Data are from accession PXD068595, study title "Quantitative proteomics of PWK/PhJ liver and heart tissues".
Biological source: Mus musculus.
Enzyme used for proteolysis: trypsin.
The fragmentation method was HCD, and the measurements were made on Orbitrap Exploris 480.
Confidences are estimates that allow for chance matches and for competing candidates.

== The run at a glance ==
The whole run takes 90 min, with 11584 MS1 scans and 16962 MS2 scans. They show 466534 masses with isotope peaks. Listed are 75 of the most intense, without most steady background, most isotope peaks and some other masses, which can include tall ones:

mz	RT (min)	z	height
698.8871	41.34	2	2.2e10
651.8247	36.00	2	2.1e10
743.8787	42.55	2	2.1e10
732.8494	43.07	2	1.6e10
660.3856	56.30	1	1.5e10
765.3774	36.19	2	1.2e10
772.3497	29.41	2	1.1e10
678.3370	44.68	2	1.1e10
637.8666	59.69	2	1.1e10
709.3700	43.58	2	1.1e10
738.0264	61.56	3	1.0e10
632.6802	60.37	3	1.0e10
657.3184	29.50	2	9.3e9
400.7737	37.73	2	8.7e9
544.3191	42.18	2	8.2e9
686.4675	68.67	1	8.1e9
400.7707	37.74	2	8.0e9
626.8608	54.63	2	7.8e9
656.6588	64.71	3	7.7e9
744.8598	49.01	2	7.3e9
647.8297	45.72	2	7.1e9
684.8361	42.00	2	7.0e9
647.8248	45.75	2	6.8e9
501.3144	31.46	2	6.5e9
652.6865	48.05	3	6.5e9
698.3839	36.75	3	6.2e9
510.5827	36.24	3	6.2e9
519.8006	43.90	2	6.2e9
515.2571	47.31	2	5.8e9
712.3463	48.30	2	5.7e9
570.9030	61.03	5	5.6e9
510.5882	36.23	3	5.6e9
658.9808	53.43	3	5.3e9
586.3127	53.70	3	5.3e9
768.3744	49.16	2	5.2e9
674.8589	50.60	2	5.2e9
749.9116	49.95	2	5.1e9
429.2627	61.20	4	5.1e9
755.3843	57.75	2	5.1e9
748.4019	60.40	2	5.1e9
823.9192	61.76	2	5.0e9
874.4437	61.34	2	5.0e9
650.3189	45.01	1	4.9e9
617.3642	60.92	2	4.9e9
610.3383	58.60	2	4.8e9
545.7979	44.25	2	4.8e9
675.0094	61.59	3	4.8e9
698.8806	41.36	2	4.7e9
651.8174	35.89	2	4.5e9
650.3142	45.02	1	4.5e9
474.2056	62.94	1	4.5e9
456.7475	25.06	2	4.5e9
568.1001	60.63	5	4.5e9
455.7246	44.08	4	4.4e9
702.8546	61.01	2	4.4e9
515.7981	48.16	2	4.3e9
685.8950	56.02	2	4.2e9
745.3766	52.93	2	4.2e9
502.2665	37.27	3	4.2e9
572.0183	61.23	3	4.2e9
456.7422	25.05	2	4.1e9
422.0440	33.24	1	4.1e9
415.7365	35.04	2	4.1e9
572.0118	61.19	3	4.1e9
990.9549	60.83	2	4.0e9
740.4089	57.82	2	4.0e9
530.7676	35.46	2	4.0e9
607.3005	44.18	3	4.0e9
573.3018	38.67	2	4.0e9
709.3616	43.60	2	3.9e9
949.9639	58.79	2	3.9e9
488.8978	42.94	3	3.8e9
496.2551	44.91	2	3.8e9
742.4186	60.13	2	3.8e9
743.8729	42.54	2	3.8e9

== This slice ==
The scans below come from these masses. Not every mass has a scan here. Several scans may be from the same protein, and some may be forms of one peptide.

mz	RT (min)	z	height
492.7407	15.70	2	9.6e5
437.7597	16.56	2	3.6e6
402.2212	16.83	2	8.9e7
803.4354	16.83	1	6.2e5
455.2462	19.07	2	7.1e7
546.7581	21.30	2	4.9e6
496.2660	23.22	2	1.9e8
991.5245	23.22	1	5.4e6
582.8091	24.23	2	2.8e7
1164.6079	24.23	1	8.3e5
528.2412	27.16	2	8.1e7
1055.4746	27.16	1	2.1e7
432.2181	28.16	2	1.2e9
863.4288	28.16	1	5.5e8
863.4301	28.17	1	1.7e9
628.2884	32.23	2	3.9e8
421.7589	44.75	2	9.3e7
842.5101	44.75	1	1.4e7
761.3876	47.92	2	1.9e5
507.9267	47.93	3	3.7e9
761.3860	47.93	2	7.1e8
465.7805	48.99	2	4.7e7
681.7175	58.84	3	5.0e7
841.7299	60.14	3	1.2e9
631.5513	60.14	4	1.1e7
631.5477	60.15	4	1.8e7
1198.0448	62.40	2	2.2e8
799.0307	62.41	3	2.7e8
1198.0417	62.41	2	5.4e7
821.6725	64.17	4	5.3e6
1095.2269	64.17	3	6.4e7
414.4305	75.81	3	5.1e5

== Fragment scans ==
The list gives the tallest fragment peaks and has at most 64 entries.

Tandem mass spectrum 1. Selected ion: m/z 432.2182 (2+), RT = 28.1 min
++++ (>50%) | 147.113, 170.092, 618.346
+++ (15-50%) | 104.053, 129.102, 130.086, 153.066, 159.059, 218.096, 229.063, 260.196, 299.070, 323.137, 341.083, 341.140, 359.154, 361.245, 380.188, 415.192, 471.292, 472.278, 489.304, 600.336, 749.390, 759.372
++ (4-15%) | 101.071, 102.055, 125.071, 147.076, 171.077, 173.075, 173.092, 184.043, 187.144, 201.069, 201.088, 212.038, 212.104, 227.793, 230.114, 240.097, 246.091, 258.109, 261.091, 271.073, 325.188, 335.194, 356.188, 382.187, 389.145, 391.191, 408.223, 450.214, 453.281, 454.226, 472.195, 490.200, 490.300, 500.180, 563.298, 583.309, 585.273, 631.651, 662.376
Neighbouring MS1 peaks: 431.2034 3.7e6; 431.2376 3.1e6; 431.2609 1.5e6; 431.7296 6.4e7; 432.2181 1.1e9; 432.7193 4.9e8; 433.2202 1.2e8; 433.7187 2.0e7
Labelled peaks:
147.113	y1 +K
260.196	y2 +I
361.245	y3 +T
489.304	y4 +Q
618.346	y5 +E
749.390	y6 +M
246.091	b2 +NM
129.102	y1-H2O
130.086	y1-NH3
471.292	y4-H2O
472.278	y4-NH3
600.336	y5-H2O
229.063	b2-NH3
218.096	a2
212.104	int(QT-H2O)
230.114	int(QT)
240.097	int(EQ-H2O)
258.109	int(EQ)
261.091	int(ME)
359.154	int(EQT)
490.200	int(MEQT)
101.071	immonium Q
102.055	immonium E
104.053	immonium M
Peptide call: NMEQTIK
Probability: 99%

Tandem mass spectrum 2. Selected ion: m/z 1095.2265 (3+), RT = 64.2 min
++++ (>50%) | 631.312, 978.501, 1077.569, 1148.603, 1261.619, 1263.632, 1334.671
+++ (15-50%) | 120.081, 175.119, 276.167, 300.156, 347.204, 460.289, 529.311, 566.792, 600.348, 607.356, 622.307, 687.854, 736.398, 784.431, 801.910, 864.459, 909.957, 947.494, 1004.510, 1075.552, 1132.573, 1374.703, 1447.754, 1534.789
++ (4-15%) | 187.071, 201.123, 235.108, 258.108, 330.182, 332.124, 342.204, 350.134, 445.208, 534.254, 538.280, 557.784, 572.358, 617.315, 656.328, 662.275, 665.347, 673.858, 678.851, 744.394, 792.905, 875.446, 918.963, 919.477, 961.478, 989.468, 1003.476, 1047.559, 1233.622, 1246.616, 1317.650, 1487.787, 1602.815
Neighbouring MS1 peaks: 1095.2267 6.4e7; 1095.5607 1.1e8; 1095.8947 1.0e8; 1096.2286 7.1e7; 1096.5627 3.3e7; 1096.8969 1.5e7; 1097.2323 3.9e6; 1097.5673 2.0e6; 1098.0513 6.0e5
Labelled peaks:
175.119	y1 +R
276.167	y2 +T
347.204	y3 +A
460.289	y4 +L
607.356	y5 +F
736.398	y6 +E
864.459	y7 +Q
978.501	y8 +N
1077.569	y9 +V
1148.603	y10 +A
1263.632	y11 +D
1334.671	y12 +A
1447.754	y13 +L
1534.789	y14 +S
529.311	b5
600.348	b6 +A
784.431	b8 +PS
947.494	b9 +Y
1004.510	b10 +G
1075.552	b11 +A
538.280	b11++
1132.573	b12 +G
566.792	b12++
1261.619	b13 +E
631.312	b13++
1374.703	b14 +L
687.854	b14++
1487.787	b15 +L
744.394	b15++
1602.815	b16 +D
801.910	b16++
875.446	b17++ +F
918.963	b18++ +S
961.478	y8-NH3
1246.616	y11-NH3
1317.650	y12-NH3
557.784	b12-H2O++
622.307	b13-H2O++
678.851	b14-H2O++
792.905	b16-H2O++
909.957	b18-H2O++
1047.559	a11
1233.622	a13
187.071	int(GE)
201.123	int(SL)
235.108	int(FS)
258.108	int(QE)
300.156	int(GEL)
332.124	int(DFS-H2O)
342.204	int(LLD)
350.134	int(DFS)
120.081	immonium F
Peptide call: LGTTRAPSYGAGELLDFSLADAVNQEFLATR
Probability: 99%

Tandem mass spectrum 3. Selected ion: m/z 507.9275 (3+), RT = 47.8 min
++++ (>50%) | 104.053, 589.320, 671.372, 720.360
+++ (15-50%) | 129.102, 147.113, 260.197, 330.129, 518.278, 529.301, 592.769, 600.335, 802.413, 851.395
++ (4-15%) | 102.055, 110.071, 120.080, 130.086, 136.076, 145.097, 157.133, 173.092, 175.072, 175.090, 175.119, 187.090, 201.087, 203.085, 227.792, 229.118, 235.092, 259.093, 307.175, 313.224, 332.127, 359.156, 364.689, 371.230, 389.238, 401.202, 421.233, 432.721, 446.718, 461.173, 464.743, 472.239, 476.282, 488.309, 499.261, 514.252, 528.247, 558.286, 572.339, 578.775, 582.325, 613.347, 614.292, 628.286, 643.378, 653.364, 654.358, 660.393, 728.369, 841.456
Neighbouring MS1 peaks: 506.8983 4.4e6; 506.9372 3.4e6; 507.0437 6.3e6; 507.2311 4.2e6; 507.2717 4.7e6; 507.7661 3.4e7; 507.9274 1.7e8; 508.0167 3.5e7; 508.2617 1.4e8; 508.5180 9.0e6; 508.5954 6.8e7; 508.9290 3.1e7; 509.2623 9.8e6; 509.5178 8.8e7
Labelled peaks:
147.113	y1 +K
260.197	y2 +L
389.238	y3 +E
518.278	y4 +E
589.320	y5 +A
720.360	y6 +M
851.395	y7 +M
313.224	b3 +KAI
529.301	b5 +TD
600.335	b6 +A
671.372	b7 +A
802.413	b8 +M
129.102	y1-H2O
130.086	y1-NH3
371.230	y3-H2O
582.325	b6-H2O
653.364	b7-H2O
572.339	a6
643.378	a7
173.092	int(AE-CO)
175.090	int(AM-CO)
201.087	int(AE)
203.085	int(AM)
259.093	int(EE)
330.129	int(AEE)
332.127	int(MAE)
359.156	int(TDAA)
401.202	int(AITD)
461.173	int(MAEE)
102.055	immonium E
104.053	immonium M
Peptide call: KAITDAAMMAEELK
Probability: 99%

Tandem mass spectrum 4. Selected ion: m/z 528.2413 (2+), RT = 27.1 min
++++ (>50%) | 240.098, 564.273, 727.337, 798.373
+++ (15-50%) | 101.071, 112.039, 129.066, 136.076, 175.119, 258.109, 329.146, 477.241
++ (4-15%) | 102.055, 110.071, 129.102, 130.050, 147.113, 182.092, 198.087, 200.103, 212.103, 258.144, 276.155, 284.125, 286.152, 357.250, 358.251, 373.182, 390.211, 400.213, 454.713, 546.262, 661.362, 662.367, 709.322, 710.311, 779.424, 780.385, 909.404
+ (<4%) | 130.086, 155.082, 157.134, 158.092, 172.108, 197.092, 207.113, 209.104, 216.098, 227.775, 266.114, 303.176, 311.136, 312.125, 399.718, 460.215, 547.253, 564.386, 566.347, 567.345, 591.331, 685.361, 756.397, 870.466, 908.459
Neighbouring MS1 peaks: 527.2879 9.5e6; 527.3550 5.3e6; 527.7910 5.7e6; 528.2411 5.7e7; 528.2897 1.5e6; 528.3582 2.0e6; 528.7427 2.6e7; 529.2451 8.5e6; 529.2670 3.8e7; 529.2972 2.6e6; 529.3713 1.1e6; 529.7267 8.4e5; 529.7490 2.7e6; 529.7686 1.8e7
Labelled peaks:
175.119	y1 +R
303.176	y2 +Q
390.211	y3 +S
477.241	y4 +S
564.273	y5 +S
727.337	y6 +Y
798.373	y7 +A
130.050	b1 +(ac)-S
258.109	b2 +Q
329.146	b3 +A
158.092	y1-NH3
286.152	y2-NH3
373.182	y3-NH3
460.215	y4-NH3
546.262	y5-H2O
709.322	y6-H2O
710.311	y6-NH3
909.404	y8-NH3
454.713	y8-H2O++
240.098	b2-H2O
311.136	b3-H2O
102.055	a1
172.108	int(QA-CO)
198.087	int(SQ-H2O)
200.103	int(QA)
216.098	int(SQ)
101.071	immonium Q
136.076	immonium Y
Peptide call: (ac)-SQAYSSSQR
Probability: 99%

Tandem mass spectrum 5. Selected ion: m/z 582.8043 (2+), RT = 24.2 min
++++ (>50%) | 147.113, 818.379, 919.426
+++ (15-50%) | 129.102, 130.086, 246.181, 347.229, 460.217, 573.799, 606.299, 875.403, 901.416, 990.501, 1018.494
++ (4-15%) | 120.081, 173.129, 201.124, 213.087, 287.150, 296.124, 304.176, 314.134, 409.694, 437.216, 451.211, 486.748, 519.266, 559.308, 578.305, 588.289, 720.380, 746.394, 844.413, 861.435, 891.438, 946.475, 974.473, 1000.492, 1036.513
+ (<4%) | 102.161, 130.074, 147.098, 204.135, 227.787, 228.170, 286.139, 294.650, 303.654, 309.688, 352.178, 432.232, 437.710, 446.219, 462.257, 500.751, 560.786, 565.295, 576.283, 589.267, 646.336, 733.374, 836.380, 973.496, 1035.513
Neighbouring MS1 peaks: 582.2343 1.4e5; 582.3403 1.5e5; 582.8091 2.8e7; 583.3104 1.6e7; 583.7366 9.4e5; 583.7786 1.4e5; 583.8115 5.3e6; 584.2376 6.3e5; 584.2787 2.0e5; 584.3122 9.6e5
Labelled peaks:
147.113	y1 +K
246.181	y2 +V
347.229	y3 +T
462.257	y4 +D
559.308	y5 +P
646.336	y6 +S
733.374	y7 +S
861.435	y8 +Q
304.176	b2 +FR
432.232	b3 +Q
519.266	b4 +S
606.299	b5 +S
303.654	b5++
352.178	b6++ +P
818.379	b7 +D
409.694	b7++
919.426	b8 +T
460.217	b8++
1018.494	b9 +V
129.102	y1-H2O
130.086	y1-NH3
228.170	y2-H2O
844.413	y8-NH3
287.150	b2-NH3
588.289	b5-H2O
589.267	b5-NH3
294.650	b5-H2O++
901.416	b8-H2O
451.211	b8-H2O++
1000.492	b9-H2O
500.751	b9-H2O++
578.305	a5
990.501	a9
573.799	p-H2O++
173.129	int(TV-CO)
201.124	int(TV)
213.087	int(PD)
296.124	int(PDT-H2O)
314.134	int(PDT)
120.081	immonium F
Peptide call: FRQSSPDTVK
Probability: 99%

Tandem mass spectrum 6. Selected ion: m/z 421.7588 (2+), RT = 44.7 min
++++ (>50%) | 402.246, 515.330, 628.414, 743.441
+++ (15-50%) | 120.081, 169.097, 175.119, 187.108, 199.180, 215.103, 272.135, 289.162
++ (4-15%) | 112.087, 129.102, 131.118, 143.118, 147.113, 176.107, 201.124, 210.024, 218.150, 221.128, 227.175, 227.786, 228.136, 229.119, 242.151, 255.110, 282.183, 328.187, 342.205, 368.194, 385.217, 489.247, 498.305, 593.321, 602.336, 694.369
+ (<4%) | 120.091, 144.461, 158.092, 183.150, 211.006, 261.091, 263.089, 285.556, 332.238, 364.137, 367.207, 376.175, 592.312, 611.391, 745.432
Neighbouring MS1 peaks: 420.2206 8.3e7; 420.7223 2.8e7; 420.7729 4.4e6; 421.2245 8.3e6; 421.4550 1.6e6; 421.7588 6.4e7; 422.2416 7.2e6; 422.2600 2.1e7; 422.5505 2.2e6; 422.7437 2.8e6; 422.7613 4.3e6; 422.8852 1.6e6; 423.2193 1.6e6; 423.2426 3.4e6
Labelled peaks:
175.119	y1 +R
289.162	y2 +N
402.246	y3 +L
515.330	y4 +I
628.414	y5 +I
743.441	y6 +D
215.103	b2 +VD
328.187	b3 +I
158.092	y1-NH3
272.135	y2-NH3
385.217	y3-NH3
498.305	y4-NH3
611.391	y5-NH3
187.108	a2
199.180	int(II-CO)
201.124	int(DI-CO)
227.175	int(II)
228.136	int(LN)
229.119	int(DI)
342.205	int(DII)
112.087	immonium R-NH3
Peptide call: VDIILNR
Probability: 99%

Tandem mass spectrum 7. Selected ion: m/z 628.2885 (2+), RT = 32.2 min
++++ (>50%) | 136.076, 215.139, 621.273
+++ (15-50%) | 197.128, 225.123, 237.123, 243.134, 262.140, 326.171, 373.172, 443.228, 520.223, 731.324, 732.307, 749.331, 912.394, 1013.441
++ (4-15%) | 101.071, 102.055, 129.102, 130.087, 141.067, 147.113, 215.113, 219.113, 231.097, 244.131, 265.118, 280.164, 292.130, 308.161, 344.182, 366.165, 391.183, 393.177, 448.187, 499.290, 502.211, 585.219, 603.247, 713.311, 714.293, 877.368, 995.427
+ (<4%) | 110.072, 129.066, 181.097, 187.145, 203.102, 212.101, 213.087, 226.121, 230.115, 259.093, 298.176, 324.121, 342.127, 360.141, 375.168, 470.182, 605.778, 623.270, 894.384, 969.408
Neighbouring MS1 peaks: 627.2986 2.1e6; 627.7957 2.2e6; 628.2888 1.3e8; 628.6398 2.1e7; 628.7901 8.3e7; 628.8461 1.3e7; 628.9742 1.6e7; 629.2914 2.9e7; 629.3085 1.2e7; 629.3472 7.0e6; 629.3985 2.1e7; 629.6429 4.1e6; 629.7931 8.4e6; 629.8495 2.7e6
Labelled peaks:
147.113	y1 +K
262.140	y2 +D
391.183	y3 +E
520.223	y4 +E
621.273	y5 +T
749.331	y6 +Q
375.168	y6++
912.394	y7 +Y
1013.441	y8 +T
243.134	b2 +EL
344.182	b3 +T
129.102	y1-H2O
130.087	y1-NH3
244.131	y2-H2O
373.172	y3-H2O
502.211	y4-H2O
731.324	y6-H2O
732.307	y6-NH3
366.165	y6-H2O++
894.384	y7-H2O
448.187	y7-NH3++
995.427	y8-H2O
225.123	b2-H2O
326.171	b3-H2O
102.055	a1
215.139	a2
203.102	int(TE-CO)
212.101	int(QT-H2O)
213.087	int(TE-H2O)
230.115	int(QT)
231.097	int(TE)
237.123	int(TY-CO)
259.093	int(EE)
265.118	int(TY)
292.130	int(YQ)
342.127	int(TEE-H2O)
360.141	int(TEE)
393.177	int(TYQ)
101.071	immonium Q
136.076	immonium Y
Peptide call: ELTYQTEEDK
Probability: 99%

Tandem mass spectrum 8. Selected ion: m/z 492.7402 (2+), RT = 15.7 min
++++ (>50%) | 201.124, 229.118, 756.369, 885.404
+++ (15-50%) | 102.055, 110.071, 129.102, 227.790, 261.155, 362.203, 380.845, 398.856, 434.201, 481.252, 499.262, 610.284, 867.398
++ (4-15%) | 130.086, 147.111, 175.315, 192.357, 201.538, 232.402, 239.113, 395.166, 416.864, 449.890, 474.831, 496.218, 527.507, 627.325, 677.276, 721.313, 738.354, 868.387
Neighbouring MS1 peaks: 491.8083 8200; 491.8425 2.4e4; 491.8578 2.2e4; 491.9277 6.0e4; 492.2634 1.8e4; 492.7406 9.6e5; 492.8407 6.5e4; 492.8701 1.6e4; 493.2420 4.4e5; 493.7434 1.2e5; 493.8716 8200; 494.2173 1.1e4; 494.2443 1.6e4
Labelled peaks:
147.111	y1 +K
261.155	y2 +N
362.203	y3 +T
499.262	y4 +H
627.325	y5 +Q
756.369	y6 +E
885.404	y7 +E
229.118	b2 +VE
129.102	y1-H2O
130.086	y1-NH3
481.252	y4-H2O
610.284	y5-NH3
738.354	y6-H2O
867.398	y7-H2O
868.387	y7-NH3
434.201	y7-H2O++
201.124	a2
239.113	int(HT)
395.166	int(EQH)
496.218	int(EQHT)
102.055	immonium E
110.071	immonium H
Peptide call: VEEQHTNK
Probability: 99%

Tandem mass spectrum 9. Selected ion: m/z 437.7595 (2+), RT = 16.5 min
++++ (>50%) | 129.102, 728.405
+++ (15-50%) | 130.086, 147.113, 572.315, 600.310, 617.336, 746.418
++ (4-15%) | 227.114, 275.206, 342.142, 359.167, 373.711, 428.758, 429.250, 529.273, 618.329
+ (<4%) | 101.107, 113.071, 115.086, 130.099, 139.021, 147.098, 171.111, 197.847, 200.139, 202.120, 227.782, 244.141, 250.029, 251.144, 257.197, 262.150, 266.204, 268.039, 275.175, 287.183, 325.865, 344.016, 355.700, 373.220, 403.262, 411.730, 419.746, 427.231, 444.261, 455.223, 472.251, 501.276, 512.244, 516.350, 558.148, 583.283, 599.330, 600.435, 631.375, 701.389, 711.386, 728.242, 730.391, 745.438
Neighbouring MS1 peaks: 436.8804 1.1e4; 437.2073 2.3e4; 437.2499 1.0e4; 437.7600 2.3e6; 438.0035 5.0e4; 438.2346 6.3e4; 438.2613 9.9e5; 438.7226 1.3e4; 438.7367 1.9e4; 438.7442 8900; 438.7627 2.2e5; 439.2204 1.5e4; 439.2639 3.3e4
Labelled peaks:
147.113	y1 +K
275.206	y2 +K
403.262	y4 +GA
516.350	y5 +I
631.375	y6 +D
244.141	b2 +SR
359.167	b3 +D
472.251	b4 +I
529.273	b5 +G
600.310	b6 +A
728.405	b7 +K
129.102	y1-H2O
130.086	y1-NH3
257.197	y2-H2O
227.114	b2-NH3
342.142	b3-NH3
455.223	b4-NH3
512.244	b5-NH3
583.283	b6-NH3
355.700	b7-H2O++
501.276	a5
572.315	a6
428.758	p-H2O++
429.250	p-NH3++
171.111	int(IG)
200.139	int(AK)
101.107	immonium K
Peptide call: SRDIGAKK
Probability: 99%

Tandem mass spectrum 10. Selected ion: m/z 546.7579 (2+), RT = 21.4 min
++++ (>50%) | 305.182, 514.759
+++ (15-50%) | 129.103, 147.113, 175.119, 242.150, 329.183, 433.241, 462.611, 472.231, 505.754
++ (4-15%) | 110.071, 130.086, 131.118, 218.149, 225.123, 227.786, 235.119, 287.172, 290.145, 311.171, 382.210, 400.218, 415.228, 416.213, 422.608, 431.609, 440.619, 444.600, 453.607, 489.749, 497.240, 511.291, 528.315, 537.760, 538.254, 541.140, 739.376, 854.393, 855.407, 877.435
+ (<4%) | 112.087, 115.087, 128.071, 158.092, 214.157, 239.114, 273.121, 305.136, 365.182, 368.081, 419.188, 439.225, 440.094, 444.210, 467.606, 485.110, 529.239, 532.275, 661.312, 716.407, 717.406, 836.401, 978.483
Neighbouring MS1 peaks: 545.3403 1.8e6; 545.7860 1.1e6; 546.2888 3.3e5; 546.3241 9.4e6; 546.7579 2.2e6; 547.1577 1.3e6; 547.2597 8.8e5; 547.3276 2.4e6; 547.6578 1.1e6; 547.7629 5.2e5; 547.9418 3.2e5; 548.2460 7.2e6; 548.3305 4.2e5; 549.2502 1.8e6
Labelled peaks:
175.119	y1 +R
290.145	y2 +D
419.188	y3 +E
532.275	y4 +L
661.312	y5 +E
158.092	y1-NH3
273.121	y2-NH3
739.376	b6-CH4SO
514.759	p-CH4SO++
112.087	immonium R-NH3
Peptide call: QM(ox)RELEDR
Probability: 90%

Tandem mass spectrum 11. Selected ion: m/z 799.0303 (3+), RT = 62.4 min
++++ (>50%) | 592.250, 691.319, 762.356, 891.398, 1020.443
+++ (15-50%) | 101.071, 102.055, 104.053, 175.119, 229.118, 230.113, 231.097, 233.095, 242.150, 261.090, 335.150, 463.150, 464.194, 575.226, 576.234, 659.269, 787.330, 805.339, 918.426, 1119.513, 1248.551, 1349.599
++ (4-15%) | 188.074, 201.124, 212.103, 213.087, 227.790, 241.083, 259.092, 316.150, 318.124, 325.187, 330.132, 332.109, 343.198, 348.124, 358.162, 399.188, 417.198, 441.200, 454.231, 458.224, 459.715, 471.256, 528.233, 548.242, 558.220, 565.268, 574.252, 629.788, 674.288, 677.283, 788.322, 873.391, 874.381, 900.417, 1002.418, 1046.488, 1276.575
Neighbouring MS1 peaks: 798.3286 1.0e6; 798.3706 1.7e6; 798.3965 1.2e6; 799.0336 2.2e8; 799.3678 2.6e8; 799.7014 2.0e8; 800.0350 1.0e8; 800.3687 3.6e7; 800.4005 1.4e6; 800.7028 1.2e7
Labelled peaks:
175.119	y1 +R
335.150	y2 +C(cam)
464.194	y3 +E
592.250	y4 +Q
691.319	y5 +V
762.356	y6 +A
891.398	y7 +E
1020.443	y8 +E
1119.513	y9 +V
1248.551	y10 +E
1349.599	y11 +T
261.090	b2 +ME
348.124	b3 +S
463.150	b4 +D
576.234	b5 +L
677.283	b6 +T
805.339	b7 +Q
918.426	b8 +L
1046.488	b9 +Q
1276.575	b11 +TE
318.124	y2-NH3
575.226	y4-NH3
674.288	y5-NH3
873.391	y7-H2O
874.381	y7-NH3
558.220	b5-H2O
659.269	b6-H2O
787.330	b7-H2O
900.417	b8-H2O
233.095	a2
548.242	a5
201.124	int(DL-CO)
212.103	int(TQ-H2O)
213.087	int(TE-H2O)
229.118	int(DL)
230.113	int(TQ)
231.097	int(TE)
241.083	int(EE-H2O)
242.150	int(QL)
259.092	int(EE)
316.150	int(SDL)
325.187	int(LTQ-H2O)
330.132	int(EEA)
332.109	int(ESD)
343.198	int(LTQ)
358.162	int(EVE)
417.198	int(SDLT)
458.224	int(DLTQ)
471.256	int(TQLQ)
101.071	immonium Q
102.055	immonium E
104.053	immonium M
Peptide call: MESDLTQLQTEVEEAVQEC(cam)R
Probability: 99%

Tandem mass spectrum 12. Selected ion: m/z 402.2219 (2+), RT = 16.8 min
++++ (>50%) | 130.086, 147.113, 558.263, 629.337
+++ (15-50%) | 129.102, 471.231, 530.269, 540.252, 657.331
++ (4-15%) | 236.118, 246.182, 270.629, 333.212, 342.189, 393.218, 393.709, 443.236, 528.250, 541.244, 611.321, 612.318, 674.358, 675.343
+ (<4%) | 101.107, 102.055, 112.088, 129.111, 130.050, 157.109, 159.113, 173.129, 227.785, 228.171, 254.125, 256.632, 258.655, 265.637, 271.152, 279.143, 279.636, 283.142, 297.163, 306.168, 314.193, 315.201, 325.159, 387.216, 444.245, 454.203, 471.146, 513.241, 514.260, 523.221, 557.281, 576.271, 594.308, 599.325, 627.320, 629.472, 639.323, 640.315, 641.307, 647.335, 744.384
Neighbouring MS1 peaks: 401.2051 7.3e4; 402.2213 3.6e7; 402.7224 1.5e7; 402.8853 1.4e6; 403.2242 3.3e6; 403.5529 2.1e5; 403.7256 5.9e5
Labelled peaks:
147.113	y1 +K
246.182	y2 +V
333.212	y3 +S
647.335	y6 +NAE
271.152	b2 +RN
342.189	b3 +A
471.231	b4 +E
236.118	b4++
558.263	b5 +S
279.636	b5++
657.331	b6 +V
129.102	y1-H2O
130.086	y1-NH3
228.171	y2-H2O
315.201	y3-H2O
444.245	y4-H2O
254.125	b2-NH3
325.159	b3-NH3
454.203	b4-NH3
540.252	b5-H2O
270.629	b5-H2O++
639.323	b6-H2O
129.111	a1
314.193	a3
443.236	a4
530.269	a5
629.337	a6
393.218	p-H2O++
393.709	p-NH3++
101.107	immonium K
102.055	immonium E
112.088	immonium R-NH3
Peptide call: RNAESVK
Probability: 99%

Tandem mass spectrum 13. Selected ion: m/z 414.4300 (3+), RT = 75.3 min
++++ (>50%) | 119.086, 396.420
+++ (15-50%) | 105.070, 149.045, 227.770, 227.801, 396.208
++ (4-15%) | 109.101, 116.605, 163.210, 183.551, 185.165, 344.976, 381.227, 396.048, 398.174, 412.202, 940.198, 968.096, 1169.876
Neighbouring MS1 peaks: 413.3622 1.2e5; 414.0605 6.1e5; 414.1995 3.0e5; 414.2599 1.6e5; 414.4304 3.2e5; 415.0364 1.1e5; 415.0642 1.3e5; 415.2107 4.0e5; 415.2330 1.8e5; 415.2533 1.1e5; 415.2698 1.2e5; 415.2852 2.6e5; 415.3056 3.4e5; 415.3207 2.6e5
Labelled peaks: -
Peptide call: none found

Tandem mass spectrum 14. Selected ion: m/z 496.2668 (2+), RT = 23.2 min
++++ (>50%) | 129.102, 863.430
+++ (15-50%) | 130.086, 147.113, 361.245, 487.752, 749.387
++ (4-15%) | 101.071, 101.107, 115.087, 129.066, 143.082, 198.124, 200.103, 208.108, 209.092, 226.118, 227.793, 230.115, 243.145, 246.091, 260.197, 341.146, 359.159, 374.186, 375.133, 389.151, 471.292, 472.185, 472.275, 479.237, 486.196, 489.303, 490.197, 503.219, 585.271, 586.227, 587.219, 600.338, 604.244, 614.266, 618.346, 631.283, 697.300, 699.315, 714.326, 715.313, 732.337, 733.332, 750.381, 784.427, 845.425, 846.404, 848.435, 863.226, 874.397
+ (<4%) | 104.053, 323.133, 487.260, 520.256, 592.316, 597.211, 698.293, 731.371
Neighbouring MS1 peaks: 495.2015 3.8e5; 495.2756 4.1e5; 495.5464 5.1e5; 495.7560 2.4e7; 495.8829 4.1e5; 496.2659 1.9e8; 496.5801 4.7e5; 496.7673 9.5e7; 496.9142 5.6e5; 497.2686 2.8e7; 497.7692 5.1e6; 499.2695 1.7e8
Relative to scan 1, the neutral mass is about 128.10 Da heavier. Shared peaks include that scan's y1, y2, y3, y4, y5 and y6. Shifted by that mass: scan 1's b2 to 374.186 (b3 here).
Labelled peaks:
147.113	y1 +K
260.197	y2 +I
361.245	y3 +T
489.303	y4 +Q
618.346	y5 +E
749.387	y6 +M
863.430	y7 +N
243.145	b2 +KN
374.186	b3 +M
631.283	b5 +EQ
732.337	b6 +T
845.425	b7 +I
129.102	y1-H2O
130.086	y1-NH3
471.292	y4-H2O
472.275	y4-NH3
600.338	y5-H2O
731.371	y6-H2O
846.404	y7-NH3
226.118	b2-NH3
614.266	b5-NH3
714.326	b6-H2O
715.313	b6-NH3
101.107	a1
487.260	p-H2O++
487.752	p-NH3++
230.115	int(QT)
246.091	int(NM)
341.146	int(EQT-H2O)
359.159	int(EQT)
375.133	int(NME)
389.151	int(MEQ)
490.197	int(MEQT)
101.071	immonium Q
104.053	immonium M
Peptide call: KNMEQTIK
Probability: 99%

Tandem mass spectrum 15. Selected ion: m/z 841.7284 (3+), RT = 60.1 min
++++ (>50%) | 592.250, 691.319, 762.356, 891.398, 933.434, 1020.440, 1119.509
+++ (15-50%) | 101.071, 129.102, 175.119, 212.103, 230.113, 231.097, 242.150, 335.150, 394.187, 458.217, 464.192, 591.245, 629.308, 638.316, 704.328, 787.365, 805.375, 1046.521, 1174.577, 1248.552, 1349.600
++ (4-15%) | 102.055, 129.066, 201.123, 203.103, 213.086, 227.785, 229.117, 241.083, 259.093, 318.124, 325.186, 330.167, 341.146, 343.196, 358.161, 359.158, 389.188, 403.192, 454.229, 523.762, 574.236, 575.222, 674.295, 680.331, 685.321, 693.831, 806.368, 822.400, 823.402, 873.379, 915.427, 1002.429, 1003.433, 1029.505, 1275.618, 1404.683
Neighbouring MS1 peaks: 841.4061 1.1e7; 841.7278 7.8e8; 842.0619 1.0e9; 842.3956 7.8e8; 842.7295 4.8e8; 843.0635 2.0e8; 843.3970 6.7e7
Compared with scan 11, the neutral mass is about 128.09 Da heavier. Shared peaks include scan 11's y4, y5, y6, y7, y8, y9, y10 and y11. Moved by the same mass: scan 11's b2 to 389.188 (b3 here), b4 to 591.245 (b5 here), b5 to 704.328 (b6 here), b6 to 805.375 (b7 here), b7 to 933.434 (b8 here).
Labelled peaks:
175.119	y1 +R
335.150	y2 +C(cam)
464.192	y3 +E
592.250	y4 +Q
691.319	y5 +V
762.356	y6 +A
891.398	y7 +E
1020.440	y8 +E
1119.509	y9 +V
1248.552	y10 +E
1349.600	y11 +T
389.188	b3 +KME
591.245	b5 +SD
704.328	b6 +L
805.375	b7 +T
403.192	b7++
933.434	b8 +Q
1046.521	b9 +L
523.762	b9++
1174.577	b10 +Q
1275.618	b11 +T
638.316	b11++
318.124	y2-NH3
574.236	y4-H2O
575.222	y4-NH3
674.295	y5-NH3
1002.429	y8-H2O
787.365	b7-H2O
394.187	b7-H2O++
915.427	b8-H2O
458.217	b8-H2O++
629.308	b11-H2O++
693.831	b12-H2O++
201.123	int(DL-CO)
203.103	int(TE-CO)
212.103	int(TQ-H2O)
213.086	int(TE-H2O)
229.117	int(DL)
230.113	int(TQ)
231.097	int(TE)
241.083	int(EE-H2O)
242.150	int(QL)
259.093	int(EE)
325.186	int(LTQ-H2O)
330.167	int(DLT)
341.146	int(QTE-H2O)
343.196	int(LTQ)
358.161	int(EVE)
359.158	int(QTE)
101.071	immonium Q
102.055	immonium E
1003.433	y8-H2O iso1
Peptide call: KMESDLTQLQTEVEEAVQEC(cam)R
Probability: 99%

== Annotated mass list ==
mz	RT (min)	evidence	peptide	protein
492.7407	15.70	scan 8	VEEQHTNK	Acot13
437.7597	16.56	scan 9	SRDIGAKK	Myh6
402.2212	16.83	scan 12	RNAESVK	Myh6 (or a close relative)
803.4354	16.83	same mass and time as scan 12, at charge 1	RNAESVK	Myh6 (or a close relative)
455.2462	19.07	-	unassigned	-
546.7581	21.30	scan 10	QM(ox)RELEDR	Des
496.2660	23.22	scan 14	KNMEQTIK	Myh6 (or a close relative)
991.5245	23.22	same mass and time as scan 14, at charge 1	KNMEQTIK	Myh6 (or a close relative)
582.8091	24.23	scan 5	FRQSSPDTVK	Col6a3
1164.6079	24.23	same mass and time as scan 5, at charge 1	FRQSSPDTVK	Col6a3
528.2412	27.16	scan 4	(ac)-SQAYSSSQR	Des
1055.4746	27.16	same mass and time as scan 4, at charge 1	(ac)-SQAYSSSQR	Des
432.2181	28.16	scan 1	NMEQTIK	Myh6 (or a close relative)
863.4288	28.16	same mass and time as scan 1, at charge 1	NMEQTIK	Myh6 (or a close relative)
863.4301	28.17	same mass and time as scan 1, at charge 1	NMEQTIK	Myh6 (or a close relative)
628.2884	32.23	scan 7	ELTYQTEEDK	Myh6
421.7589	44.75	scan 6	VDIILNR	Col6a3
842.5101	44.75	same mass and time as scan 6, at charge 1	VDIILNR	Col6a3
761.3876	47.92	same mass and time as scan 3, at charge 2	KAITDAAMMAEELK	Myh6 (or a close relative)
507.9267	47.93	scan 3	KAITDAAMMAEELK	Myh6 (or a close relative)
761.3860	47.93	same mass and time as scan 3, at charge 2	KAITDAAMMAEELK	Myh6 (or a close relative)
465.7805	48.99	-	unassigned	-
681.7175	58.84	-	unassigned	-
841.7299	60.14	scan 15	KMESDLTQLQTEVEEAVQEC(cam)R	Myh6
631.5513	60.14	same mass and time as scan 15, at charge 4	KMESDLTQLQTEVEEAVQEC(cam)R	Myh6
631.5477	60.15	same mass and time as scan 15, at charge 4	KMESDLTQLQTEVEEAVQEC(cam)R	Myh6
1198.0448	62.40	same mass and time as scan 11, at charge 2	MESDLTQLQTEVEEAVQEC(cam)R	Myh6
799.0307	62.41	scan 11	MESDLTQLQTEVEEAVQEC(cam)R	Myh6
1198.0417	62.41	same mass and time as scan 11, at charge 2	MESDLTQLQTEVEEAVQEC(cam)R	Myh6
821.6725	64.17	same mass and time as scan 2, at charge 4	LGTTRAPSYGAGELLDFSLADAVNQEFLATR	Des
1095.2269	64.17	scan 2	LGTTRAPSYGAGELLDFSLADAVNQEFLATR	Des
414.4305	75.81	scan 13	unassigned	-

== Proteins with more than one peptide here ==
- Scans 1, 3, 7, 9, 11, 12, 14 and 15: 8 peptides of Myosin-6 (Myh6, Q02566). These scans cover residues 1731-1751, 1759-1772, 1786-1793, 1834-1840, 1851-1860 and 1926-1933 of its 1938 residues. 4 of the peptides could also come from a close relative.
- Scans 2, 4 and 10: 3 peptides of Desmin (Des, P31001). These scans cover residues 2-10, 74-104 and 347-354 of its 469 residues.
- Scans 5 and 6: 2 peptides of Collagen alpha-3(VI) chain (Col6a3, E9PWQ3). These scans cover residues 1859-1865 and 1934-1943 of its 3284 residues.